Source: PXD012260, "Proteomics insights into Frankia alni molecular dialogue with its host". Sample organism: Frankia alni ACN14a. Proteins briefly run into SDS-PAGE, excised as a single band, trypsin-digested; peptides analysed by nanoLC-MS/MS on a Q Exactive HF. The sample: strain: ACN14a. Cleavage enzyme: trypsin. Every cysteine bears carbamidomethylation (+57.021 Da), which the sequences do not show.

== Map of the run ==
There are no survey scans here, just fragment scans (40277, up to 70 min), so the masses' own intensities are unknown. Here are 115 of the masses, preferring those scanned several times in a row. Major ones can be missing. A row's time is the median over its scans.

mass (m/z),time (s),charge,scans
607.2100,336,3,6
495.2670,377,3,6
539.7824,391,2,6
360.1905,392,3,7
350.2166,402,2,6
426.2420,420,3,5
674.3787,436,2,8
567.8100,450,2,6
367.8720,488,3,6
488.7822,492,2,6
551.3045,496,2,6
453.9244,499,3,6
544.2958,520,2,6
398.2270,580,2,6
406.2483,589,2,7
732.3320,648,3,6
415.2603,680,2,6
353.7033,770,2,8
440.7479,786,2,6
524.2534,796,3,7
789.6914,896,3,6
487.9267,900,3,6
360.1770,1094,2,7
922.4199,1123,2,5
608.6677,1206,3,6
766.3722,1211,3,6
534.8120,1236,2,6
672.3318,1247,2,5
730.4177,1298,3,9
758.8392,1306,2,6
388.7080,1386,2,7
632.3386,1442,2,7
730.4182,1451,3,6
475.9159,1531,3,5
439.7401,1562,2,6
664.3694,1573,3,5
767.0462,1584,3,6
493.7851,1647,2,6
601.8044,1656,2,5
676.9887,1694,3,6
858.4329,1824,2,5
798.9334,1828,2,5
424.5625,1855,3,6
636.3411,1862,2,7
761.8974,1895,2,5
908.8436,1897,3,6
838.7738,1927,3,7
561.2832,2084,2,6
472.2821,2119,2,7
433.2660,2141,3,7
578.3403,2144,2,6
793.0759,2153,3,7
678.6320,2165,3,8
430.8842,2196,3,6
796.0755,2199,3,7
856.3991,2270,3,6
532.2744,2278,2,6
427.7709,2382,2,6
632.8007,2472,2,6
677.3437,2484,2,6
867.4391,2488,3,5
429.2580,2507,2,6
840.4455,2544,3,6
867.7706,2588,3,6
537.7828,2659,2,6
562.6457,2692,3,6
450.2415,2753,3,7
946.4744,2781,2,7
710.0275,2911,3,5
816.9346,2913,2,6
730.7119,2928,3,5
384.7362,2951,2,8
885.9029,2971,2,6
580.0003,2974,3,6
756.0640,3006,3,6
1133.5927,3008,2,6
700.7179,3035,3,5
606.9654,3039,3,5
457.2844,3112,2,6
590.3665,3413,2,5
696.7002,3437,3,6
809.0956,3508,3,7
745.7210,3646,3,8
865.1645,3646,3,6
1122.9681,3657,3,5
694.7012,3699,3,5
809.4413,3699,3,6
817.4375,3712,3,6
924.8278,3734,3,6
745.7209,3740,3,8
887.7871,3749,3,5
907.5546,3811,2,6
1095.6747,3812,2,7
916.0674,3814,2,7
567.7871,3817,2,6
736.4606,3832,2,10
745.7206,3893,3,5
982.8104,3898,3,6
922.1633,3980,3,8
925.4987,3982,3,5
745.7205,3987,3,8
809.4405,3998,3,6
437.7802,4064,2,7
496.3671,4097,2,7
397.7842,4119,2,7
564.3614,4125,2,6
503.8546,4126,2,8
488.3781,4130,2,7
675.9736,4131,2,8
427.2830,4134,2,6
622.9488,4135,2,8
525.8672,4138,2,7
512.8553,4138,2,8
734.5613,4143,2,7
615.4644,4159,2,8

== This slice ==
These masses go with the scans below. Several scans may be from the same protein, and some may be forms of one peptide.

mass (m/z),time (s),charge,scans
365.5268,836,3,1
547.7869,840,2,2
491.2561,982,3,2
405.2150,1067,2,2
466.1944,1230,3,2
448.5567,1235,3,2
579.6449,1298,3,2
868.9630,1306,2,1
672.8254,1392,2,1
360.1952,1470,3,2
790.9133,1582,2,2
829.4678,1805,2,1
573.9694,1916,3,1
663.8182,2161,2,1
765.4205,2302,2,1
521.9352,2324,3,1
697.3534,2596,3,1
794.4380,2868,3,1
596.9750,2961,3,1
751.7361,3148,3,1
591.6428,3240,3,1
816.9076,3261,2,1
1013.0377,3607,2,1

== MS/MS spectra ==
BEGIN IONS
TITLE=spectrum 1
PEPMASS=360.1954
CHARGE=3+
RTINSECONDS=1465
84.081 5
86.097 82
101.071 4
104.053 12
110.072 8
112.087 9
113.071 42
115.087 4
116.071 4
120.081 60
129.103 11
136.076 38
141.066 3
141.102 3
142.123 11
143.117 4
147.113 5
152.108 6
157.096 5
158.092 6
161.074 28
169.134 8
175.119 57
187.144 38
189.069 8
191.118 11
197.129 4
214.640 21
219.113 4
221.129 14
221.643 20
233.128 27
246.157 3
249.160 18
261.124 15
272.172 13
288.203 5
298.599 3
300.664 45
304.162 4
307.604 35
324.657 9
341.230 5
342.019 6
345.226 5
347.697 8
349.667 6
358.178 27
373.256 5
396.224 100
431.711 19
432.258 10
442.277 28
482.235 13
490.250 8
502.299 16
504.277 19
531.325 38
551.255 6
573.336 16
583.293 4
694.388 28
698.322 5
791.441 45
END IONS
Possible sequences:
* VGMPYVKER, 99%
From: Small ribosomal subunit protein uS2 (rpsB, Q0RDQ4)
Peak labels:
* 84.081 = K-NH3 immonium
* 104.053 = M immonium
* 112.087 = R-NH3 immonium
* 129.103 = a2
* 136.076 = Y immonium
* 157.096 = b2
* 158.092 = y1-NH3
* 175.119 = y1
* 304.162 = y2
* 347.697 = y5++
* 396.224 = y6++
* 432.258 = y3
* 531.325 = y4
* 694.388 = y5
* 791.441 = y6

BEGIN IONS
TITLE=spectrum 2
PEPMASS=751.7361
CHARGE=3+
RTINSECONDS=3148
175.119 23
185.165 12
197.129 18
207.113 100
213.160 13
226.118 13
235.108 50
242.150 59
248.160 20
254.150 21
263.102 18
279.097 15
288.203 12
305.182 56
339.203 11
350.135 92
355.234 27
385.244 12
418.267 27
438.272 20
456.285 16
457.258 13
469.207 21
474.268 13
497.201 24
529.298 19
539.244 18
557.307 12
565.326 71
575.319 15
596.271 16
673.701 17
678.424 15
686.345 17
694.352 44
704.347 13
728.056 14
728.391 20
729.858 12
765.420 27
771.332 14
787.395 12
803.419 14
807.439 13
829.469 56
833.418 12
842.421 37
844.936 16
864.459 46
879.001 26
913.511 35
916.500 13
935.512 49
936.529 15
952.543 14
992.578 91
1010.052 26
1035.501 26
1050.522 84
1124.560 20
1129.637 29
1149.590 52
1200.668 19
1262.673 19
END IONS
Possible sequences:
* AYDFVKETVAHGGTVLFIGTK, 99%
From: Small ribosomal subunit protein uS2 (rpsB, Q0RDQ4)
Peak labels:
* 185.165 = VL-CO internal
* 207.113 = a2
* 213.160 = VL internal
* 235.108 = b2
* 248.160 = y2
* 263.102 = DF internal
* 279.097 = YD internal
* 305.182 = y3
* 350.135 = b3
* 418.267 = y4
* 469.207 = a4
* 497.201 = b4
* 596.271 = b5
* 673.701 = y19+++
* 678.424 = y6
* 728.056 = y20+++
* 728.391 = y20+++ isotope
* 729.858 = b14-H2O++
* 765.420 = y15++
* 829.469 = y16++
* 844.936 = b16++
* 879.001 = y17++
* 952.543 = y18++
* 992.578 = y10
* 1010.052 = y19++
* 1124.560 = b10
* 1129.637 = y11
* 1200.668 = y12
Likely also present: AAVLVDAGIGYGELR (2+), giving y1 175.119, b3 242.150, y2 288.203, b4 355.234, y4 474.268, y6 694.352, y7 807.439, y8 864.459, y10 1050.522, y11 1149.590, y12 1262.673

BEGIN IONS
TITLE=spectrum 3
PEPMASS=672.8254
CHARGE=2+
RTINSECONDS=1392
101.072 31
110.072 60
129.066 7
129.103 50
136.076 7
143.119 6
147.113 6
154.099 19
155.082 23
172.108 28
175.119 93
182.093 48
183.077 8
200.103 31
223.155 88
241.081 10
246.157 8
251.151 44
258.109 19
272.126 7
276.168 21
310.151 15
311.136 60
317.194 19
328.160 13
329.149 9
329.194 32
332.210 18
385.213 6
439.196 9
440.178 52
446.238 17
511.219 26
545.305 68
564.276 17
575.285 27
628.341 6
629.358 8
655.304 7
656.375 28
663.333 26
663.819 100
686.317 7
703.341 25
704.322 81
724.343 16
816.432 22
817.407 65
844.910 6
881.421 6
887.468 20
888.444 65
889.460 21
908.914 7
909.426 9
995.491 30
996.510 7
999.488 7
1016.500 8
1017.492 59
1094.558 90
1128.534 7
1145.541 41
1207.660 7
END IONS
Possible sequences:
* QAQEAIEEQ[Deamidated]AAR, 99%
From: Small ribosomal subunit protein uS2 (rpsB, Q0RDQ4)
Peak labels:
* 101.072 = a1
* 172.108 = a2
* 175.119 = y1
* 182.093 = b2-H2O
* 183.077 = b2-NH3
* 200.103 = b2
* 246.157 = y2
* 258.109 = QE internal
* 272.126 = Q[Deamidated]AA internal
* 310.151 = b3-H2O
* 311.136 = b3-NH3
* 317.194 = y3
* 328.160 = b3
* 439.196 = b4-H2O
* 440.178 = b4-NH3
* 446.238 = y4
* 511.219 = b5-NH3
* 564.276 = y10-H2O++
* 575.285 = y5
* 663.819 = parent-H2O++
* 686.317 = y6-H2O
* 704.322 = y6
* 817.407 = y7
* 888.444 = y8
* 999.488 = y9-H2O
* 1017.492 = y9
* 1128.534 = y10-NH3
* 1145.541 = y10

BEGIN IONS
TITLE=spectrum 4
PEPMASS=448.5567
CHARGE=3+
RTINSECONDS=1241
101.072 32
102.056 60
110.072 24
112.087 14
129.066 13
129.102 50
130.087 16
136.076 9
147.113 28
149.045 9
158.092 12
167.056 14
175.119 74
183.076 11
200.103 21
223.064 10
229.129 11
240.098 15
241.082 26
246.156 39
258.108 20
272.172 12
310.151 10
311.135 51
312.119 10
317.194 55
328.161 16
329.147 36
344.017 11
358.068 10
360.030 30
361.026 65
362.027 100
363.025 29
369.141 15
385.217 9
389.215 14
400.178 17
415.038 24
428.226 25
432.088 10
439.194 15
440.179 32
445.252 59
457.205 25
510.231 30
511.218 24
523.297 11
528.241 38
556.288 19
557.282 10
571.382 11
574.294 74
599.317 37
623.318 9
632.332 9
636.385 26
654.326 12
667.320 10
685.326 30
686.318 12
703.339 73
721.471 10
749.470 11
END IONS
Relative to scan 3, this peptide measures about 0.99 Da lighter. The peaks in common include that scan's b2, b3, y1, y2 and y3. Moved by the same mass: that scan's y4 to 445.252, y5 to 574.294, y6 to 703.339.
Possible sequences:
* QAQEAIEEQAAR, 99%
From: Small ribosomal subunit protein uS2 (rpsB, Q0RDQ4)
Peak labels:
* 101.072 = a1
* 102.056 = E immonium
* 112.087 = R-NH3 immonium
* 158.092 = y1-NH3
* 175.119 = y1
* 183.076 = b2-NH3
* 200.103 = b2
* 229.129 = y2-NH3
* 240.098 = QE-H2O internal
* 246.156 = y2
* 258.108 = QE internal
* 310.151 = b3-H2O
* 311.135 = b3-NH3
* 317.194 = y3
* 328.161 = b3
* 329.147 = AQE internal
* 428.226 = y4-NH3
* 439.194 = b4-H2O
* 440.179 = b4-NH3
* 445.252 = y4
* 457.205 = b4
* 510.231 = b5-H2O
* 511.218 = b5-NH3
* 528.241 = b5
* 556.288 = y5-H2O
* 574.294 = y5
* 623.318 = b6-H2O
* 685.326 = y6-H2O
* 686.318 = y6-NH3
* 703.339 = y6

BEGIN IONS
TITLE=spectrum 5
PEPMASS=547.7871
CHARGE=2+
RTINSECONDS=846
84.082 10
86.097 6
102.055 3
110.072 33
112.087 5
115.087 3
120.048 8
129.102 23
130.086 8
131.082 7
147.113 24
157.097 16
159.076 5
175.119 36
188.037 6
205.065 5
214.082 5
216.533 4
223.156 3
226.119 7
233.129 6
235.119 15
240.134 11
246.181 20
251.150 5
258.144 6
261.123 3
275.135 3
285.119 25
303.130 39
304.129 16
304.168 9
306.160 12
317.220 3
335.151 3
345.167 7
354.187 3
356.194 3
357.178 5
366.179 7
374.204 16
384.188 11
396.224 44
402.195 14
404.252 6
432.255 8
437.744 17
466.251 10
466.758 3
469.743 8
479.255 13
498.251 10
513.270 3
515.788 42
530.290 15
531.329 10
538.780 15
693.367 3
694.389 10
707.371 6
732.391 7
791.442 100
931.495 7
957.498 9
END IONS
Relative to scan 1, this peptide measures about 16.00 Da heavier. Shared peaks include that scan's b2, y1, y3, y4, y5, y6 and y6++.
Possible sequences:
* VGM[Oxidation]PYVKER, 99%
From: Small ribosomal subunit protein uS2 (rpsB, Q0RDQ4)
Peak labels:
* 84.082 = K-NH3 immonium
* 102.055 = E immonium
* 112.087 = R-NH3 immonium
* 129.102 = a2
* 157.097 = b2
* 175.119 = y1
* 240.134 = b3-CH4SO
* 304.129 = b3
* 396.224 = y6++
* 432.255 = y3
* 437.744 = y7-CH4SO++
* 466.251 = y8-CH4SO++
* 469.743 = y7++
* 498.251 = y8++
* 515.788 = parent-CH4SO++
* 531.329 = y4
* 538.780 = parent-H2O++
* 694.389 = y5
* 791.442 = y6
* 931.495 = y8-CH4SO

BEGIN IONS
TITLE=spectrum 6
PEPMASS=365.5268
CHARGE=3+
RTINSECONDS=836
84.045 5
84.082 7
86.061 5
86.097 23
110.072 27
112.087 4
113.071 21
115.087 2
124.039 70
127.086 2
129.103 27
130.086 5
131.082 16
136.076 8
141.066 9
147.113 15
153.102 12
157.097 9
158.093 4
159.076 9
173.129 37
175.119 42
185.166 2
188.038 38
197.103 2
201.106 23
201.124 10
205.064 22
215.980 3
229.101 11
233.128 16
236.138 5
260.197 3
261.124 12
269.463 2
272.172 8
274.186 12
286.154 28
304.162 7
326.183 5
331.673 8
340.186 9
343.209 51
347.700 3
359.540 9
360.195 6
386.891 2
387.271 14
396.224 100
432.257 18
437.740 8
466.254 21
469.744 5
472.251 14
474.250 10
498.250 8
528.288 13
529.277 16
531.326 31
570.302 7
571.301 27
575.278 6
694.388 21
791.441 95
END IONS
The same neutral mass as scan 5, in a different charge state and at about the same time. Recurring here: scan 5's y1, y3, y4, y5, y6, y6++, y7++ and y8++.
Possible sequences:
* VGM[Oxidation]PYVKER, 99%
From: Small ribosomal subunit protein uS2 (rpsB, Q0RDQ4)
Peak labels:
* 84.045 = E-H2O immonium
* 84.082 = K-NH3 immonium
* 112.087 = R-NH3 immonium
* 129.103 = a2
* 136.076 = Y immonium
* 157.097 = b2
* 158.093 = y1-NH3
* 175.119 = y1
* 286.154 = y2-H2O
* 304.162 = y2
* 347.700 = y5++
* 360.195 = PYV internal
* 396.224 = y6++
* 432.257 = y3
* 437.740 = y7-CH4SO++
* 466.254 = y8-CH4SO++
* 469.744 = y7++
* 498.250 = y8++
* 531.326 = y4
* 694.388 = y5
* 791.441 = y6

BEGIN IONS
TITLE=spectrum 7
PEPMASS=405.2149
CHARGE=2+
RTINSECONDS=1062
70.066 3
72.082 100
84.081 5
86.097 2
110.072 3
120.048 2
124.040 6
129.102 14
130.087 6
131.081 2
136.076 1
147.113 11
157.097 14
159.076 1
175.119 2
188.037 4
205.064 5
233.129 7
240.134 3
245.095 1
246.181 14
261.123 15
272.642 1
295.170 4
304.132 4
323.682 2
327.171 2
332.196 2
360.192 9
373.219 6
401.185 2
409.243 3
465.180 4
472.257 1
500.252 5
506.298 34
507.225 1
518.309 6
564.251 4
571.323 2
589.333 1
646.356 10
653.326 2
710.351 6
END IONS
Relative to scan 6, this peptide measures about 285.14 Da lighter. The peaks in common include that scan's b2. Moved by the same mass, divided by the ion's charge: scan 6's y3 to 147.113 (y1 here), y4 to 246.181 (y2 here), y5 to 409.243 (y3 here), y6 to 506.298 (y4 here), y7++ to 327.171 (y5++ here).
Possible sequences:
* VGM[Oxidation]PYVK, 99%
From: Small ribosomal subunit protein uS2 (rpsB, Q0RDQ4)
Peak labels:
* 70.066 = P immonium
* 72.082 = V immonium
* 84.081 = K-NH3 immonium
* 129.102 = a2
* 130.087 = y1-NH3
* 136.076 = Y immonium
* 147.113 = y1
* 157.097 = b2
* 205.064 = GM[Oxidation] internal
* 233.129 = PY-CO internal
* 240.134 = b3-CH4SO
* 245.095 = M[Oxidation]P internal
* 246.181 = y2
* 261.123 = PY internal
* 295.170 = y5-CH4SO++
* 304.132 = b3
* 327.171 = y5++
* 360.192 = PYV internal
* 373.219 = parent-CH4SO++
* 401.185 = b4
* 409.243 = y3
* 465.180 = GM[Oxidation]PY internal
* 500.252 = b5-CH4SO
* 506.298 = y4
* 507.225 = M[Oxidation]PYV internal
* 564.251 = b5
* 589.333 = y5-CH4SO
* 646.356 = y6-CH4SO
* 653.326 = y5
* 710.351 = y6

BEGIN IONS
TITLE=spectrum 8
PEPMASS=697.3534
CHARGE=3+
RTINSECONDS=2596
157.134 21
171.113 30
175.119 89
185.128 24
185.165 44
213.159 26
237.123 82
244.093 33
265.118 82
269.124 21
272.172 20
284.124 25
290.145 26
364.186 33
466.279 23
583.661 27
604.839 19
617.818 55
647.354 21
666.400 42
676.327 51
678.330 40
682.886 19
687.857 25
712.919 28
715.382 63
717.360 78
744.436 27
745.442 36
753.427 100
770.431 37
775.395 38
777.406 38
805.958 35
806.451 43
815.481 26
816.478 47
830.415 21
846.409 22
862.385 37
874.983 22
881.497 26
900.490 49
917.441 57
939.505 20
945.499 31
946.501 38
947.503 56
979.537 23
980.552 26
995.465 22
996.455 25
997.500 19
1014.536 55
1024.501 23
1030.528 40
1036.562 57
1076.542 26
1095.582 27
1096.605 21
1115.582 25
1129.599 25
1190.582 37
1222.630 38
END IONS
Possible sequences:
* ERW[Oxidation]LGGM[Oxidation]LTNFSTVYKR, 70%
From: Small ribosomal subunit protein uS2 (rpsB, Q0RDQ4), if the peptide is right
Peak labels:
* 175.119 = y1
* 269.124 = b2-NH3
* 364.186 = TVY internal
* 466.279 = y3
* 666.400 = y5
* 753.427 = y6
* 862.385 = b7
* 900.490 = y7
* 997.500 = y8-NH3
* 1014.536 = y8
* 1115.582 = y9
* 1190.582 = b10

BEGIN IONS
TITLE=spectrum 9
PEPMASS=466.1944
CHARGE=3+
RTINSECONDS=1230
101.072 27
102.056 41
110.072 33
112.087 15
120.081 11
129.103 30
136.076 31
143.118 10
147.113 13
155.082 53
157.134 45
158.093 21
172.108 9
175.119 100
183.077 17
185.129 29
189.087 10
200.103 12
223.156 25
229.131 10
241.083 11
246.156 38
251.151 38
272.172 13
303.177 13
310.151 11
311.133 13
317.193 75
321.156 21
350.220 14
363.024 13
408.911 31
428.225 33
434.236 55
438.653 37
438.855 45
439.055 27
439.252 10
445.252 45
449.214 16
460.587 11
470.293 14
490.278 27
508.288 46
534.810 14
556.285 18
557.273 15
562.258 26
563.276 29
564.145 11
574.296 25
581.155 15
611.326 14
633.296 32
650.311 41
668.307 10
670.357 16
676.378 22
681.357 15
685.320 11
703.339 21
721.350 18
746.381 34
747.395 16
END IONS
Relative to scan 4, this peptide measures about 52.91 Da heavier. Shared peaks include that scan's b2, y1, y2, y3, y4, y5 and y6. Shifted by that mass: that scan's b5 to 581.155.
Possible sequences:
* QAQEAIEEQAAR plus an iron(III) ion in place of three protons (+52.911 Da), site not determined, 90%
From: Small ribosomal subunit protein uS2 (rpsB, Q0RDQ4)
Peak labels:
* 101.072 = a1
* 102.056 = E immonium
* 112.087 = R-NH3 immonium
* 158.093 = y1-NH3
* 172.108 = a2
* 175.119 = y1
* 183.077 = b2-NH3
* 200.103 = b2
* 229.131 = y2-NH3
* 246.156 = y2
* 310.151 = b3-H2O
* 311.133 = b3-NH3
* 317.193 = y3
* 428.225 = y4-NH3
* 445.252 = y4
* 556.285 = y5-H2O
* 557.273 = y5-NH3
* 574.296 = y5
* 581.155 = b5
* 703.339 = y6

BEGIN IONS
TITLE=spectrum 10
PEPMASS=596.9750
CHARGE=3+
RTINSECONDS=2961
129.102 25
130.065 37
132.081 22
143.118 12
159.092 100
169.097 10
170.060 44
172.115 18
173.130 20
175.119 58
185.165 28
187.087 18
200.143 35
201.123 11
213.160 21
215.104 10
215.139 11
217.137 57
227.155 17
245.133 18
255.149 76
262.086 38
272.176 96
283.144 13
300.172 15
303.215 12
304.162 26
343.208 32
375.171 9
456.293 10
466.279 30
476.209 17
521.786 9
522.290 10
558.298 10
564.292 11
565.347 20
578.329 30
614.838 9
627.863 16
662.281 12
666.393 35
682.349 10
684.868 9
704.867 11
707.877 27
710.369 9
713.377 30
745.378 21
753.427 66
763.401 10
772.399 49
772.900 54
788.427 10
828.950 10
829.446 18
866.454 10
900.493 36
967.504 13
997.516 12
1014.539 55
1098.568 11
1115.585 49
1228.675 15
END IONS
Possible sequences:
* WLGGM[Oxidation]LTNFSTVYKR, 99%
From: Small ribosomal subunit protein uS2 (rpsB, Q0RDQ4)
Peak labels:
* 159.092 = W immonium
* 175.119 = y1
* 262.086 = GGM[Oxidation] internal
* 272.176 = a2
* 300.172 = b2
* 303.215 = y2
* 375.171 = LGGM[Oxidation] internal
* 466.279 = y3
* 558.298 = y9++
* 565.347 = y4
* 614.838 = y10++
* 666.393 = y5
* 713.377 = y13-CH4SO++
* 745.378 = y13++
* 753.427 = y6
* 900.493 = y7
* 997.516 = y8-NH3
* 1014.539 = y8
* 1098.568 = y9-NH3
* 1115.585 = y9
* 1228.675 = y10

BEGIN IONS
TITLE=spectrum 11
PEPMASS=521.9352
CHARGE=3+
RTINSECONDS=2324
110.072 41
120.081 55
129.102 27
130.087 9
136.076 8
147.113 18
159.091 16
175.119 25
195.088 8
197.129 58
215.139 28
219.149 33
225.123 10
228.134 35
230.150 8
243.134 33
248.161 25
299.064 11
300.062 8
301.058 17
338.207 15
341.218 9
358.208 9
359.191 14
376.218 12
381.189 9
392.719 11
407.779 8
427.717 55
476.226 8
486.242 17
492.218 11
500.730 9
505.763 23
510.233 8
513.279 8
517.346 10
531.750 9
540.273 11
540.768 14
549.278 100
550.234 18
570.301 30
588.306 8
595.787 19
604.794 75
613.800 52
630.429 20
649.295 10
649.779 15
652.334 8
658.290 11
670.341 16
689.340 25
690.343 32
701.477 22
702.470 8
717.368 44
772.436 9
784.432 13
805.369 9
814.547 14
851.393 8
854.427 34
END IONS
Possible sequences:
* [Gln->pyro-Glu]-QLLESGVHFGHQTK, 99%
From: Small ribosomal subunit protein uS2 (rpsB, Q0RDQ4)
Peak labels:
* 110.072 = H immonium
* 120.081 = F immonium
* 129.102 = y1-H2O
* 130.087 = y1-NH3
* 147.113 = y1
* 195.088 = GH internal
* 197.129 = a2
* 215.139 = LE-CO internal
* 225.123 = b2
* 230.150 = y2-H2O
* 243.134 = LE internal
* 248.161 = y2
* 338.207 = b3
* 358.208 = y3-H2O
* 359.191 = y6++
* 376.218 = y3
* 381.189 = SGVH internal
* 427.717 = y7++
* 505.763 = y9++
* 513.279 = y4
* 540.273 = y10-H2O++
* 540.768 = y10-NH3++
* 549.278 = y10++
* 570.301 = y5
* 604.794 = y11-H2O++
* 613.800 = y11++
* 670.341 = y12++
* 717.368 = y6
* 854.427 = y7

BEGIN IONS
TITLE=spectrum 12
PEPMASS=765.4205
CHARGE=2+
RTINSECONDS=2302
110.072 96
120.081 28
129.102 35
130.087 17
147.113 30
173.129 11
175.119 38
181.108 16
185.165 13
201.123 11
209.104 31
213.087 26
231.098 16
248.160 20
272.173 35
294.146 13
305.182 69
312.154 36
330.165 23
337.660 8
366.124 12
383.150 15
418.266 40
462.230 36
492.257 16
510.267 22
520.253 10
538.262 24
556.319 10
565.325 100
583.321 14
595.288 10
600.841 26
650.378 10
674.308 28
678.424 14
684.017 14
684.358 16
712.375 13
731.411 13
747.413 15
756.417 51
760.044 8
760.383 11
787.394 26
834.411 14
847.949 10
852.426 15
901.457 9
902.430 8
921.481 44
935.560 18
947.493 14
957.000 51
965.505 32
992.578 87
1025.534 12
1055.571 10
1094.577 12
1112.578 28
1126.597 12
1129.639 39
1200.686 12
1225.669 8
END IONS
Compared with scan 2, the neutral mass is about 723.36 Da lighter. The peaks in common include scan 2's y2, y3, y4, y6, y10, y11 and y12.
Possible sequences:
* ETVAHGGTVLFIGTK, 99%
From: Small ribosomal subunit protein uS2 (rpsB, Q0RDQ4)
Peak labels:
* 110.072 = H immonium
* 120.081 = F immonium
* 129.102 = y1-H2O
* 130.087 = y1-NH3
* 147.113 = y1
* 173.129 = TV-CO internal
* 181.108 = AH-CO internal
* 201.123 = TV internal
* 209.104 = AH internal
* 213.087 = b2-H2O
* 231.098 = b2
* 248.160 = y2
* 305.182 = y3
* 312.154 = b3-H2O
* 330.165 = b3
* 418.266 = y4
* 510.267 = a5
* 520.253 = b5-H2O
* 538.262 = b5
* 556.319 = y11-H2O++
* 565.325 = y5
* 595.288 = b6
* 600.841 = y12++
* 650.378 = y13++
* 678.424 = y6
* 756.417 = parent-H2O++
* 834.411 = b9-H2O
* 852.426 = b9
* 935.560 = y9
* 947.493 = b10-H2O
* 965.505 = b10
* 992.578 = y10
* 1094.577 = b11-H2O
* 1112.578 = b11
* 1129.639 = y11
* 1200.686 = y12
* 1225.669 = b12
Likely also present: MNHAFIRPGGLAQDLPDGTER (3+), giving y1 175.119, b3 383.150, y4 462.230, y6 674.308, y7 787.394

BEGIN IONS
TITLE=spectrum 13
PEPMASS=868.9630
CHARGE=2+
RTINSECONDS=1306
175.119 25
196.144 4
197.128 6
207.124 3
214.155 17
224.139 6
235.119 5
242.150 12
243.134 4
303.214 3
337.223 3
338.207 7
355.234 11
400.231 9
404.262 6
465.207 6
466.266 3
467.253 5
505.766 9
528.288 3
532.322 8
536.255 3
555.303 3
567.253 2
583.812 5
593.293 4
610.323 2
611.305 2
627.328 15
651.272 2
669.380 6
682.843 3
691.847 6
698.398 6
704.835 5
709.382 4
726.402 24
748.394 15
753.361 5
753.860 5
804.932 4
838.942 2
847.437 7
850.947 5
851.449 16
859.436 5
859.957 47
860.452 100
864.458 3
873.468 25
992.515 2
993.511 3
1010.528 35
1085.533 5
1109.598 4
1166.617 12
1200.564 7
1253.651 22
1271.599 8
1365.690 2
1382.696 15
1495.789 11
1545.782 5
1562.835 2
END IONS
Possible sequences:
* QLLESGVHFGHQTKR, 99%
From: Small ribosomal subunit protein uS2 (rpsB, Q0RDQ4)
Peak labels:
* 175.119 = y1
* 214.155 = a2
* 224.139 = b2-H2O
* 242.150 = b2
* 243.134 = LE internal
* 303.214 = y2
* 337.223 = b3-H2O
* 338.207 = b3-NH3
* 355.234 = b3
* 404.262 = y3
* 466.266 = b4-H2O
* 467.253 = b4-NH3
* 505.766 = y8++
* 532.322 = y4
* 555.303 = y9++
* 583.812 = y10++
* 610.323 = b6-H2O
* 611.305 = b6-NH3
* 627.328 = y11++
* 669.380 = y5
* 682.843 = y12-H2O++
* 691.847 = y12++
* 709.382 = b7-H2O
* 726.402 = y6
* 748.394 = y13++
* 804.932 = y14++
* 847.437 = b8-NH3
* 859.957 = parent-H2O++
* 860.452 = parent-NH3++
* 864.458 = b8
* 873.468 = y7
* 992.515 = y8-H2O
* 993.511 = b9-H2O
* 1010.528 = y8
* 1109.598 = y9
* 1166.617 = y10
* 1253.651 = y11
* 1382.696 = y12
* 1495.789 = y13
* 1545.782 = b14-NH3

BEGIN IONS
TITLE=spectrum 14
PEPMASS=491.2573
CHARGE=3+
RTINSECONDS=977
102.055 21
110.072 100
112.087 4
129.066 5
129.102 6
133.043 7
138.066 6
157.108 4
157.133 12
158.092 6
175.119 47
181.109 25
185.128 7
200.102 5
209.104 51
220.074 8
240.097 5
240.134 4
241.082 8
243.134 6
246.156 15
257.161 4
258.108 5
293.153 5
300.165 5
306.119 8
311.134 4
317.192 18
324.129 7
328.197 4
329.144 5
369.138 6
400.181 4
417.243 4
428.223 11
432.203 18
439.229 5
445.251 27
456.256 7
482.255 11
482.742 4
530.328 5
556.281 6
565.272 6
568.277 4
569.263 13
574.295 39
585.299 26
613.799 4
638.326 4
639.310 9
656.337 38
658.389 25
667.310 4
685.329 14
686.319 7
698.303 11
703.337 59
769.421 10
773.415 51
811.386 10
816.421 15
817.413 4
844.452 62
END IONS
Against scan 4, this peptide measures about 128.10 Da heavier. Recurring here: that scan's y1, y2, y3, y4, y5 and y6. Moved by the same mass: scan 4's b2 to 328.197 (b3 here), b3 to 456.256 (b4 here), b4 to 585.299 (b5 here), b5 to 656.337 (b6 here).
Possible sequences:
* KQAQEAIEEQAAR, 99%
From: Small ribosomal subunit protein uS2 (rpsB, Q0RDQ4)
Peak labels:
* 102.055 = E immonium
* 112.087 = R-NH3 immonium
* 157.108 = y1-H2O
* 157.133 = AI-CO internal
* 158.092 = y1-NH3
* 175.119 = y1
* 185.128 = AI internal
* 200.102 = QA internal
* 240.097 = QE-H2O internal
* 240.134 = b2-NH3
* 243.134 = IE internal
* 246.156 = y2
* 257.161 = b2
* 258.108 = QE internal
* 293.153 = b5++
* 300.165 = y3-NH3
* 311.134 = AQE-H2O internal
* 317.192 = y3
* 328.197 = b3
* 329.144 = AQE internal
* 400.181 = AQEA internal
* 428.223 = y4-NH3
* 439.229 = b4-NH3
* 445.251 = y4
* 456.256 = b4
* 556.281 = y5-H2O
* 568.277 = b5-NH3
* 574.295 = y5
* 585.299 = b5
* 613.799 = b11++
* 638.326 = b6-H2O
* 639.310 = b6-NH3
* 656.337 = b6
* 685.329 = y6-H2O
* 703.337 = y6
* 769.421 = b7
* 816.421 = y7
Likely also present: HADQLIER (2+), giving b2 209.104, b3 324.129, y3 417.243, y4 530.328, b5 565.272, y5 658.389, y6 773.415, y7 844.452

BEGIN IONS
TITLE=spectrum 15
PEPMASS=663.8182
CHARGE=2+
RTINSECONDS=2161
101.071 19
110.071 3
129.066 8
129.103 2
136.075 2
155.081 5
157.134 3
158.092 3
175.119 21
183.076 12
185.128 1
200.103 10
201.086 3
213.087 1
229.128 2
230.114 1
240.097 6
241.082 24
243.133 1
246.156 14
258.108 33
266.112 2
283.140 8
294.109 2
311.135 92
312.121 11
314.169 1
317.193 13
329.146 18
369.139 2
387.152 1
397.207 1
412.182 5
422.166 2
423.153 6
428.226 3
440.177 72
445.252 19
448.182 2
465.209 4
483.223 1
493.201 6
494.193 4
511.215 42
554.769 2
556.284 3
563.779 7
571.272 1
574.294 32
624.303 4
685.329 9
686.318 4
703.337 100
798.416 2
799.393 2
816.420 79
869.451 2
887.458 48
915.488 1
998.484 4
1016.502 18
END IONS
Against scan 4, the neutral mass is about 17.03 Da lighter. The peaks in common include scan 4's y1, y2, y3, y4, y5 and y6. Shifted by that mass: scan 4's b2 to 183.076, b3 to 311.135, b4 to 440.177, b5 to 511.215.
Possible sequences:
* [Gln->pyro-Glu]-QAQEAIEEQAAR, 99%
From: Small ribosomal subunit protein uS2 (rpsB, Q0RDQ4)
Peak labels:
* 101.071 = Q immonium
* 155.081 = a2
* 157.134 = AI-CO internal
* 158.092 = y1-NH3
* 175.119 = y1
* 183.076 = b2
* 185.128 = AI internal
* 200.103 = AQ internal
* 201.086 = EA internal
* 229.128 = y2-NH3
* 230.114 = QE-CO internal
* 240.097 = QE-H2O internal
* 243.133 = IE internal
* 246.156 = y2
* 258.108 = QE internal
* 283.140 = a3
* 294.109 = b3-NH3
* 311.135 = b3
* 314.169 = EAI internal
* 317.193 = y3
* 329.146 = AQE internal
* 369.139 = EEQ-H2O internal
* 387.152 = EEQ internal
* 412.182 = a4
* 422.166 = b4-H2O
* 423.153 = b4-NH3
* 428.226 = y4-NH3
* 440.177 = b4
* 445.252 = y4
* 483.223 = a5
* 493.201 = b5-H2O
* 494.193 = b5-NH3
* 511.215 = b5
* 556.284 = y5-H2O
* 563.779 = y10-H2O++
* 574.294 = y5
* 624.303 = b6
* 685.329 = y6-H2O
* 703.337 = y6
* 798.416 = y7-H2O
* 799.393 = y7-NH3
* 816.420 = y7
* 869.451 = y8-H2O
* 887.458 = y8
* 998.484 = y9-H2O
* 1016.502 = y9

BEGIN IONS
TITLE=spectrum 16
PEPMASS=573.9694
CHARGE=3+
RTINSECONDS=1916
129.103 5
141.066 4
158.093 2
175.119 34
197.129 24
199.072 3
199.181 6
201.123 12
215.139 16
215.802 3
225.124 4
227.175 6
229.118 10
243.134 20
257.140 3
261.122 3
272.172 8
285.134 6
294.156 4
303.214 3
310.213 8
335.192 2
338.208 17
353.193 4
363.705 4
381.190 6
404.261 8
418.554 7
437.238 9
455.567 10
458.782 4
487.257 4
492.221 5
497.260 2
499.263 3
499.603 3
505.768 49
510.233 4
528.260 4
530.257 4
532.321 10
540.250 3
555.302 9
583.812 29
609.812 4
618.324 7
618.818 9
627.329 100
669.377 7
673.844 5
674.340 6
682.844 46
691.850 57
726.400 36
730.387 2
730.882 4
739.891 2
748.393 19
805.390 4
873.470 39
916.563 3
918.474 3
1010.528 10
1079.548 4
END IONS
Relative to scan 13, the neutral mass is about 17.03 Da lighter. The peaks in common include scan 13's y7, y8, y8++, y9++, y10++, y11++, y12++ and y13++. Moved by the same mass: that scan's b2 to 225.124, b3 to 338.208.
Possible sequences:
* [Gln->pyro-Glu]-QLLESGVHFGHQTKR, 99%
From: Small ribosomal subunit protein uS2 (rpsB, Q0RDQ4)
Peak labels:
* 158.093 = y1-NH3
* 175.119 = y1
* 197.129 = a2
* 199.181 = LL-CO internal
* 215.139 = LE-CO internal
* 225.124 = b2
* 227.175 = LL internal
* 243.134 = LE internal
* 257.140 = HF-CO internal
* 285.134 = HF internal
* 294.156 = GVH internal
* 303.214 = y2
* 310.213 = a3
* 335.192 = y5++
* 338.208 = b3
* 363.705 = y6++
* 381.190 = SGVH internal
* 404.261 = y3
* 437.238 = y7++
* 499.263 = y13+++
* 505.768 = y8++
* 532.321 = y4
* 555.302 = y9++
* 583.812 = y10++
* 618.324 = y11-H2O++
* 618.818 = y11-NH3++
* 627.329 = y11++
* 669.377 = y5
* 682.844 = y12-H2O++
* 691.850 = y12++
* 726.400 = y6
* 748.393 = y13++
* 873.470 = y7
* 1010.528 = y8

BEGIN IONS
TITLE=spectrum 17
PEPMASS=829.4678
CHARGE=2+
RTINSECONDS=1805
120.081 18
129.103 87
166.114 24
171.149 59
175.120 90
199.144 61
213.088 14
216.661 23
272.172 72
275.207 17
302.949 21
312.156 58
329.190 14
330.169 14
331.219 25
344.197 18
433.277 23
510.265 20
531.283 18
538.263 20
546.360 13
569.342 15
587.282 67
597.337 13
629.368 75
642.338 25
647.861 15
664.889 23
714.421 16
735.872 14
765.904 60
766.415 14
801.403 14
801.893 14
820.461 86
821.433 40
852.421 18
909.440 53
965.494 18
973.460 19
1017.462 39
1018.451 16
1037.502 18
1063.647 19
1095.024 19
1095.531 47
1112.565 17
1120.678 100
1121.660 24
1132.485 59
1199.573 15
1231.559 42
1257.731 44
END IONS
Relative to scan 12, this peptide measures about 128.09 Da heavier. Recurring here: that scan's b3, b5, b9, b10 and b11. Moved by the same mass: scan 12's y1 to 275.207 (y2 here), y3 to 433.277 (y4 here), y4 to 546.360 (y5 here), y9 to 1063.647 (y10 here), y10 to 1120.678 (y11 here).
Possible sequences:
* ETVAHGGTVLFIGTKK, 99%
From: Small ribosomal subunit protein uS2 (rpsB, Q0RDQ4)
Peak labels:
* 120.081 = F immonium
* 129.103 = y1-H2O
* 213.088 = b2-H2O
* 275.207 = y2
* 312.156 = b3-H2O
* 330.169 = b3
* 433.277 = y4
* 510.265 = a5
* 538.263 = b5
* 546.360 = y5
* 629.368 = y12++
* 664.889 = y13++
* 714.421 = y14++
* 820.461 = parent-H2O++
* 852.421 = b9
* 965.494 = b10
* 1063.647 = y10
* 1112.565 = b11
* 1120.678 = y11
* 1257.731 = y12
Likely also present: RVVVDKENTTIVDGGGEADAVADR (3+), giving y1 175.120, b5 569.342, y11 1017.462, y12 1132.485, y13 1231.559

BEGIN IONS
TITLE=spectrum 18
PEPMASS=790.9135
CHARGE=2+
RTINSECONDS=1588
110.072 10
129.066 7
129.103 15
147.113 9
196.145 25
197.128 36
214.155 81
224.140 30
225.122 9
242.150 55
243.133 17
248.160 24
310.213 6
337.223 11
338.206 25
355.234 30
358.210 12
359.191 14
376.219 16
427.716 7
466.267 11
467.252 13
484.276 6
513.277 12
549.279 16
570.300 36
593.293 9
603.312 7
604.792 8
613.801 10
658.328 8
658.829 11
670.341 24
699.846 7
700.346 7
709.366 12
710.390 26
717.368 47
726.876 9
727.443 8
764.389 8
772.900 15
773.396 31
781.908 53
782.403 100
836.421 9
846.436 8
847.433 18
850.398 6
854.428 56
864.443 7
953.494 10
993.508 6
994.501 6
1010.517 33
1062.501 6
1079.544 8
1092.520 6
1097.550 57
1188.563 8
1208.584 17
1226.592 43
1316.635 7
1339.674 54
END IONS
Relative to scan 11, the neutral mass is about 17.03 Da heavier. Shared peaks include scan 11's y4, y5, y6, y7, y7++, y10++, y11++ and y12++. Shifted by that mass: scan 11's b2 to 242.150, b3 to 355.234.
Possible sequences:
* QLLESGVHFGHQTK, 99%
From: Small ribosomal subunit protein uS2 (rpsB, Q0RDQ4)
Peak labels:
* 110.072 = H immonium
* 129.103 = y1-H2O
* 147.113 = y1
* 214.155 = a2
* 224.140 = b2-H2O
* 225.122 = b2-NH3
* 242.150 = b2
* 243.133 = LE internal
* 248.160 = y2
* 337.223 = b3-H2O
* 338.206 = b3-NH3
* 355.234 = b3
* 358.210 = y3-H2O
* 359.191 = y3-NH3
* 376.219 = y3
* 427.716 = y7++
* 466.267 = b4-H2O
* 467.252 = b4-NH3
* 484.276 = b4
* 513.277 = y4
* 549.279 = y10++
* 570.300 = y5
* 603.312 = b11++
* 604.792 = y11-H2O++
* 613.801 = y11++
* 658.328 = b12-H2O++
* 658.829 = b12-NH3++
* 670.341 = y12++
* 700.346 = y6-NH3
* 717.368 = y6
* 726.876 = y13++
* 781.908 = parent-H2O++
* 782.403 = parent-NH3++
* 836.421 = y7-H2O
* 847.433 = b8-NH3
* 854.428 = y7
* 953.494 = y8
* 993.508 = b9-H2O
* 994.501 = b9-NH3
* 1010.517 = y9
* 1079.544 = y10-H2O
* 1097.550 = y10
* 1208.584 = y11-H2O
* 1226.592 = y11
* 1316.635 = b12-NH3
* 1339.674 = y12

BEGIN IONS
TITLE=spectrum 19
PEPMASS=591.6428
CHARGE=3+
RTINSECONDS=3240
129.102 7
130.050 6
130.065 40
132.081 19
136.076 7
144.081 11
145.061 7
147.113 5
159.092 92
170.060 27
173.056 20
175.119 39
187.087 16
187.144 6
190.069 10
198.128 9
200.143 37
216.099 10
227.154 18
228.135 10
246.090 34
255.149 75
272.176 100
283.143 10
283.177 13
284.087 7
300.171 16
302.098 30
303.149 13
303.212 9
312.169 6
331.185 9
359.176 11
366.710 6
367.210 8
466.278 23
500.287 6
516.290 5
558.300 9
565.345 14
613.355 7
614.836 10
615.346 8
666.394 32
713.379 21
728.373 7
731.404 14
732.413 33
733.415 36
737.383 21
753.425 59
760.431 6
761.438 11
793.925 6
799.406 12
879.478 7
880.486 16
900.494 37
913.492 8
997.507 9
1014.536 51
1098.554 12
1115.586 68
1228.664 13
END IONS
Relative to scan 10, this peptide measures about 16.00 Da lighter. Recurring here: that scan's y5, y6, y7, y8, y9, y9++, y10 and y10++. Moved by the same mass, divided by the ion's charge: that scan's y13++ to 737.383.
Possible sequences:
* WLGGMLTNFSTVYKR, 99%
From: Small ribosomal subunit protein uS2 (rpsB, Q0RDQ4)
Peak labels:
* 136.076 = Y immonium
* 159.092 = W immonium
* 175.119 = y1
* 216.099 = TN internal
* 228.135 = LGG internal
* 246.090 = GGM internal
* 272.176 = a2
* 283.177 = y4++
* 300.171 = b2
* 303.212 = y2
* 359.176 = LGGM internal
* 466.278 = y3
* 558.300 = y9++
* 565.345 = y4
* 614.836 = y10++
* 666.394 = y5
* 728.373 = y13-H2O++
* 737.383 = y13++
* 753.425 = y6
* 793.925 = y14++
* 900.494 = y7
* 997.507 = y8-NH3
* 1014.536 = y8
* 1098.554 = y9-NH3
* 1115.586 = y9
* 1228.664 = y10

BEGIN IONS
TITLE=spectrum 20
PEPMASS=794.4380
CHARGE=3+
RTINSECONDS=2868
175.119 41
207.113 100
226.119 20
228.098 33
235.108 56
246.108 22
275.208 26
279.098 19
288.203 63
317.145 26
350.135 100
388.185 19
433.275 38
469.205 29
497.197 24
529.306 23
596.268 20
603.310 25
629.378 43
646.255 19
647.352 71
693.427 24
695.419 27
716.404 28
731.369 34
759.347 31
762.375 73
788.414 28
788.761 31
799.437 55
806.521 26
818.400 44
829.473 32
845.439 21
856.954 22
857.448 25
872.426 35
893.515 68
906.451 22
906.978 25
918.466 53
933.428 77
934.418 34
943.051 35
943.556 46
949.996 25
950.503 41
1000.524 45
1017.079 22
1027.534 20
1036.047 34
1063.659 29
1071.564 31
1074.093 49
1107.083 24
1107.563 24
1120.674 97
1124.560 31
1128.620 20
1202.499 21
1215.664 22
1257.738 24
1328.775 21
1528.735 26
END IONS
Against scan 2, the neutral mass is about 128.11 Da heavier. The peaks in common include that scan's b2, b3, b4, b5 and b10. Shifted by that mass, divided by the ion's charge: that scan's y6 to 806.521 (y7 here), y10 to 1120.674 (y11 here), y11 to 1257.738 (y12 here), y12 to 1328.775 (y13 here), y15++ to 829.473 (y16++ here).
Possible sequences:
* AYDFVKETVAHGGTVLFIGTKK, 90%
From: Small ribosomal subunit protein uS2 (rpsB, Q0RDQ4)
Peak labels:
* 207.113 = a2
* 235.108 = b2
* 275.208 = y2
* 350.135 = b3
* 433.275 = y4
* 497.197 = b4
* 596.268 = b5
* 629.378 = y12++
* 693.427 = y6
* 716.404 = y20+++
* 788.761 = parent-NH3+++
* 806.521 = y7
* 829.473 = y16++
* 893.515 = y17++
* 918.466 = b17++
* 943.051 = y18++
* 943.556 = y18++ isotope
* 1063.659 = y10
* 1074.093 = y20++
* 1120.674 = y11
* 1124.560 = b10
* 1257.738 = y12
* 1328.775 = y13

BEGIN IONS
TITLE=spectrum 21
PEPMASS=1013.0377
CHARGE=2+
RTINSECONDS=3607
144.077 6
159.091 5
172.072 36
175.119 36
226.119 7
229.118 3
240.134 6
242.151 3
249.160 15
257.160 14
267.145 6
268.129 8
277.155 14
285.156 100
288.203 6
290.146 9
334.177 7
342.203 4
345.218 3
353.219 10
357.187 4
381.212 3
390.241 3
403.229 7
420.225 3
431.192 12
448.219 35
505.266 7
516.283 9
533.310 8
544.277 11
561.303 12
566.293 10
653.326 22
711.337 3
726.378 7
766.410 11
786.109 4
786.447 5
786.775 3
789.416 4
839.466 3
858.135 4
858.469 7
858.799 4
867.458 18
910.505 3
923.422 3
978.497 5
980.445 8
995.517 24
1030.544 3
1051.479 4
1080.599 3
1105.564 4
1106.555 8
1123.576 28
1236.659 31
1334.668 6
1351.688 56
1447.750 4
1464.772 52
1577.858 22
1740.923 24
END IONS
Possible sequences:
* NGIYIIDLQQTLSYIDR, 99%
From: Small ribosomal subunit protein uS2 (rpsB, Q0RDQ4)
Peak labels:
* 144.077 = a2
* 172.072 = b2
* 175.119 = y1
* 229.118 = ID internal
* 242.151 = LQ internal
* 249.160 = IY-CO internal
* 257.160 = a3
* 267.145 = b3-H2O
* 268.129 = b3-NH3
* 277.155 = IY internal
* 285.156 = b3
* 290.146 = y2
* 334.177 = GIY internal
* 342.203 = IID internal
* 390.241 = IYI internal
* 403.229 = y3
* 420.225 = a4
* 431.192 = b4-NH3
* 448.219 = b4
* 505.266 = YIID internal
* 533.310 = a5
* 544.277 = b5-NH3
* 561.303 = b5
* 566.293 = y4
* 653.326 = y5
* 766.410 = y6
* 789.416 = b7
* 867.458 = y7
* 978.497 = y8-NH3
* 995.517 = y8
* 1105.564 = y9-H2O
* 1106.555 = y9-NH3
* 1123.576 = y9
* 1236.659 = y10
* 1334.668 = y11-NH3
* 1351.688 = y11
* 1447.750 = y12-NH3
* 1464.772 = y12
* 1577.858 = y13
* 1740.923 = y14

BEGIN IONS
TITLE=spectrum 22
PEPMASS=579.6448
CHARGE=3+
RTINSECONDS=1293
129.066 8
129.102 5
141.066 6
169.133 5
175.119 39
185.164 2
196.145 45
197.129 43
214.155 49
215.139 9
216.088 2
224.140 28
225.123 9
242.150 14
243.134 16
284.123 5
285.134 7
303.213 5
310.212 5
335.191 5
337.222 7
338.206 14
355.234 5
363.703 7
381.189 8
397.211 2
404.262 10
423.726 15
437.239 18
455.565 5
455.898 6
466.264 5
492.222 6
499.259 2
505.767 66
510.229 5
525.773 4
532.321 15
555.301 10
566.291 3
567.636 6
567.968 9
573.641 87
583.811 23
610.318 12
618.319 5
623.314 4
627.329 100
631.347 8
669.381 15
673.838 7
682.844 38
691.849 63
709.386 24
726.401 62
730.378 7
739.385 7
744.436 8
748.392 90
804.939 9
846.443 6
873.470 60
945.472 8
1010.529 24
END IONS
The same neutral mass as scan 13, at another charge and at about the same time. The peaks in common include scan 13's y8, y8++, y9++, y10++, y11++, y12++, y13++ and y14++.
Possible sequences:
* QLLESGVHFGHQTKR, 99%
From: Small ribosomal subunit protein uS2 (rpsB, Q0RDQ4)
Peak labels:
* 175.119 = y1
* 214.155 = a2
* 215.139 = LE-CO internal
* 224.140 = b2-H2O
* 225.123 = b2-NH3
* 242.150 = b2
* 243.134 = LE internal
* 285.134 = HF internal
* 303.213 = y2
* 335.191 = y5++
* 337.222 = b3-H2O
* 338.206 = b3-NH3
* 355.234 = b3
* 363.703 = y6++
* 381.189 = SGVH internal
* 404.262 = y3
* 423.726 = b8-H2O++
* 437.239 = y7++
* 466.264 = b4-H2O
* 505.767 = y8++
* 525.773 = b10-H2O++
* 532.321 = y4
* 555.301 = y9++
* 573.641 = parent-H2O+++
* 583.811 = y10++
* 610.318 = b6-H2O
* 618.319 = y11-H2O++
* 627.329 = y11++
* 669.381 = y5
* 682.844 = y12-H2O++
* 691.849 = y12++
* 709.386 = b7-H2O
* 726.401 = y6
* 739.385 = y13-H2O++
* 748.392 = y13++
* 804.939 = y14++
* 846.443 = b8-H2O
* 873.470 = y7
* 1010.529 = y8

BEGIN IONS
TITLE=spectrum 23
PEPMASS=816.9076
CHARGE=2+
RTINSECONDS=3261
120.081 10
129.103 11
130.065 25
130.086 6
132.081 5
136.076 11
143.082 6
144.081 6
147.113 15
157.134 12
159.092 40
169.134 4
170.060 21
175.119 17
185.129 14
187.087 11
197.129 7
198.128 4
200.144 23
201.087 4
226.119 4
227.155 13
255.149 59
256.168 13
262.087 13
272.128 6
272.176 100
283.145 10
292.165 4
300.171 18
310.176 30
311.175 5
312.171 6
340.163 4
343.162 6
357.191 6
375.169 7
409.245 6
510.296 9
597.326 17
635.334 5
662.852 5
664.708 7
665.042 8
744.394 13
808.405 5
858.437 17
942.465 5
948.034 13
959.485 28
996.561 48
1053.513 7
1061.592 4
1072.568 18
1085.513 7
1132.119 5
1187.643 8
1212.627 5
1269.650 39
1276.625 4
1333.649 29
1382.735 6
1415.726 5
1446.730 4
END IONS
Against scan 10, the neutral mass is about 156.10 Da lighter. Recurring here: that scan's b2. Moved by the same mass: scan 10's y2 to 147.113 (y1 here), y3 to 310.176 (y2 here), y4 to 409.245 (y3 here), y5 to 510.296 (y4 here), y6 to 597.326 (y5 here).
Possible sequences:
* WLGGM[Oxidation]LTNFSTVYK, 99%
From: Small ribosomal subunit protein uS2 (rpsB, Q0RDQ4)
Peak labels:
* 120.081 = F immonium
* 129.103 = y1-H2O
* 130.086 = y1-NH3
* 136.076 = Y immonium
* 147.113 = y1
* 159.092 = W immonium
* 262.087 = GGM[Oxidation] internal
* 272.176 = a2
* 292.165 = y2-H2O
* 300.171 = b2
* 310.176 = y2
* 357.191 = b3
* 375.169 = LGGM[Oxidation] internal
* 409.245 = y3
* 510.296 = y4
* 597.326 = y5
* 744.394 = y6
* 858.437 = y7
* 942.465 = y8-NH3
* 959.485 = y8
* 1072.568 = y9
* 1212.627 = y11-CH4SO
* 1269.650 = y12-CH4SO
* 1276.625 = y11
* 1333.649 = y12
* 1382.735 = y13-CH4SO
* 1446.730 = y13

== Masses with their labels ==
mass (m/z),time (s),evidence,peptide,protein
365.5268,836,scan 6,VGM[Oxidation]PYVKER,rpsB
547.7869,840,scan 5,VGM[Oxidation]PYVKER,rpsB
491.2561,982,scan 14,KQAQEAIEEQAAR,rpsB
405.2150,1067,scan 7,VGM[Oxidation]PYVK,rpsB
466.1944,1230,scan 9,"QAQEAIEEQAAR plus an iron(III) ion in place of three protons (+52.911 Da), site not determined",rpsB
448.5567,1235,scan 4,QAQEAIEEQAAR,rpsB
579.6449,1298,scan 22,QLLESGVHFGHQTKR,rpsB
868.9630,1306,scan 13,QLLESGVHFGHQTKR,rpsB
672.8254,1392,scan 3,QAQEAIEEQ[Deamidated]AAR,rpsB
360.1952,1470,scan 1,VGMPYVKER,rpsB
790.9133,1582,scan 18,QLLESGVHFGHQTK,rpsB
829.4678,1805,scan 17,ETVAHGGTVLFIGTKK,rpsB
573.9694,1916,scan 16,[Gln->pyro-Glu]-QLLESGVHFGHQTKR,rpsB
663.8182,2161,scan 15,[Gln->pyro-Glu]-QAQEAIEEQAAR,rpsB
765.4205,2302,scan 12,ETVAHGGTVLFIGTK,rpsB
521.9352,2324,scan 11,[Gln->pyro-Glu]-QLLESGVHFGHQTK,rpsB
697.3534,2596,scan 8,ERW[Oxidation]LGGM[Oxidation]LTNFSTVYKR (uncertain),"rpsB, if the peptide is right"
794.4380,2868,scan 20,AYDFVKETVAHGGTVLFIGTKK,rpsB
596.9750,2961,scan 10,WLGGM[Oxidation]LTNFSTVYKR,rpsB
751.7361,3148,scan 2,AYDFVKETVAHGGTVLFIGTK,rpsB
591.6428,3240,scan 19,WLGGMLTNFSTVYKR,rpsB
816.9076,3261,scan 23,WLGGM[Oxidation]LTNFSTVYK,rpsB
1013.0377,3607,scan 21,NGIYIIDLQQTLSYIDR,rpsB

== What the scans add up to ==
- Scans 1, 2, 3, 4, 5, 6, 7, 9, 10, 11, 12, 13, 14, 15, 16, 17, 18, 19, 20, 21, 22 and 23: 13 peptides of Small ribosomal subunit protein uS2 (rpsB, Q0RDQ4). These scans cover residues 8-22 and 36-110 of its 291 residues. Scan 8 may belong here too.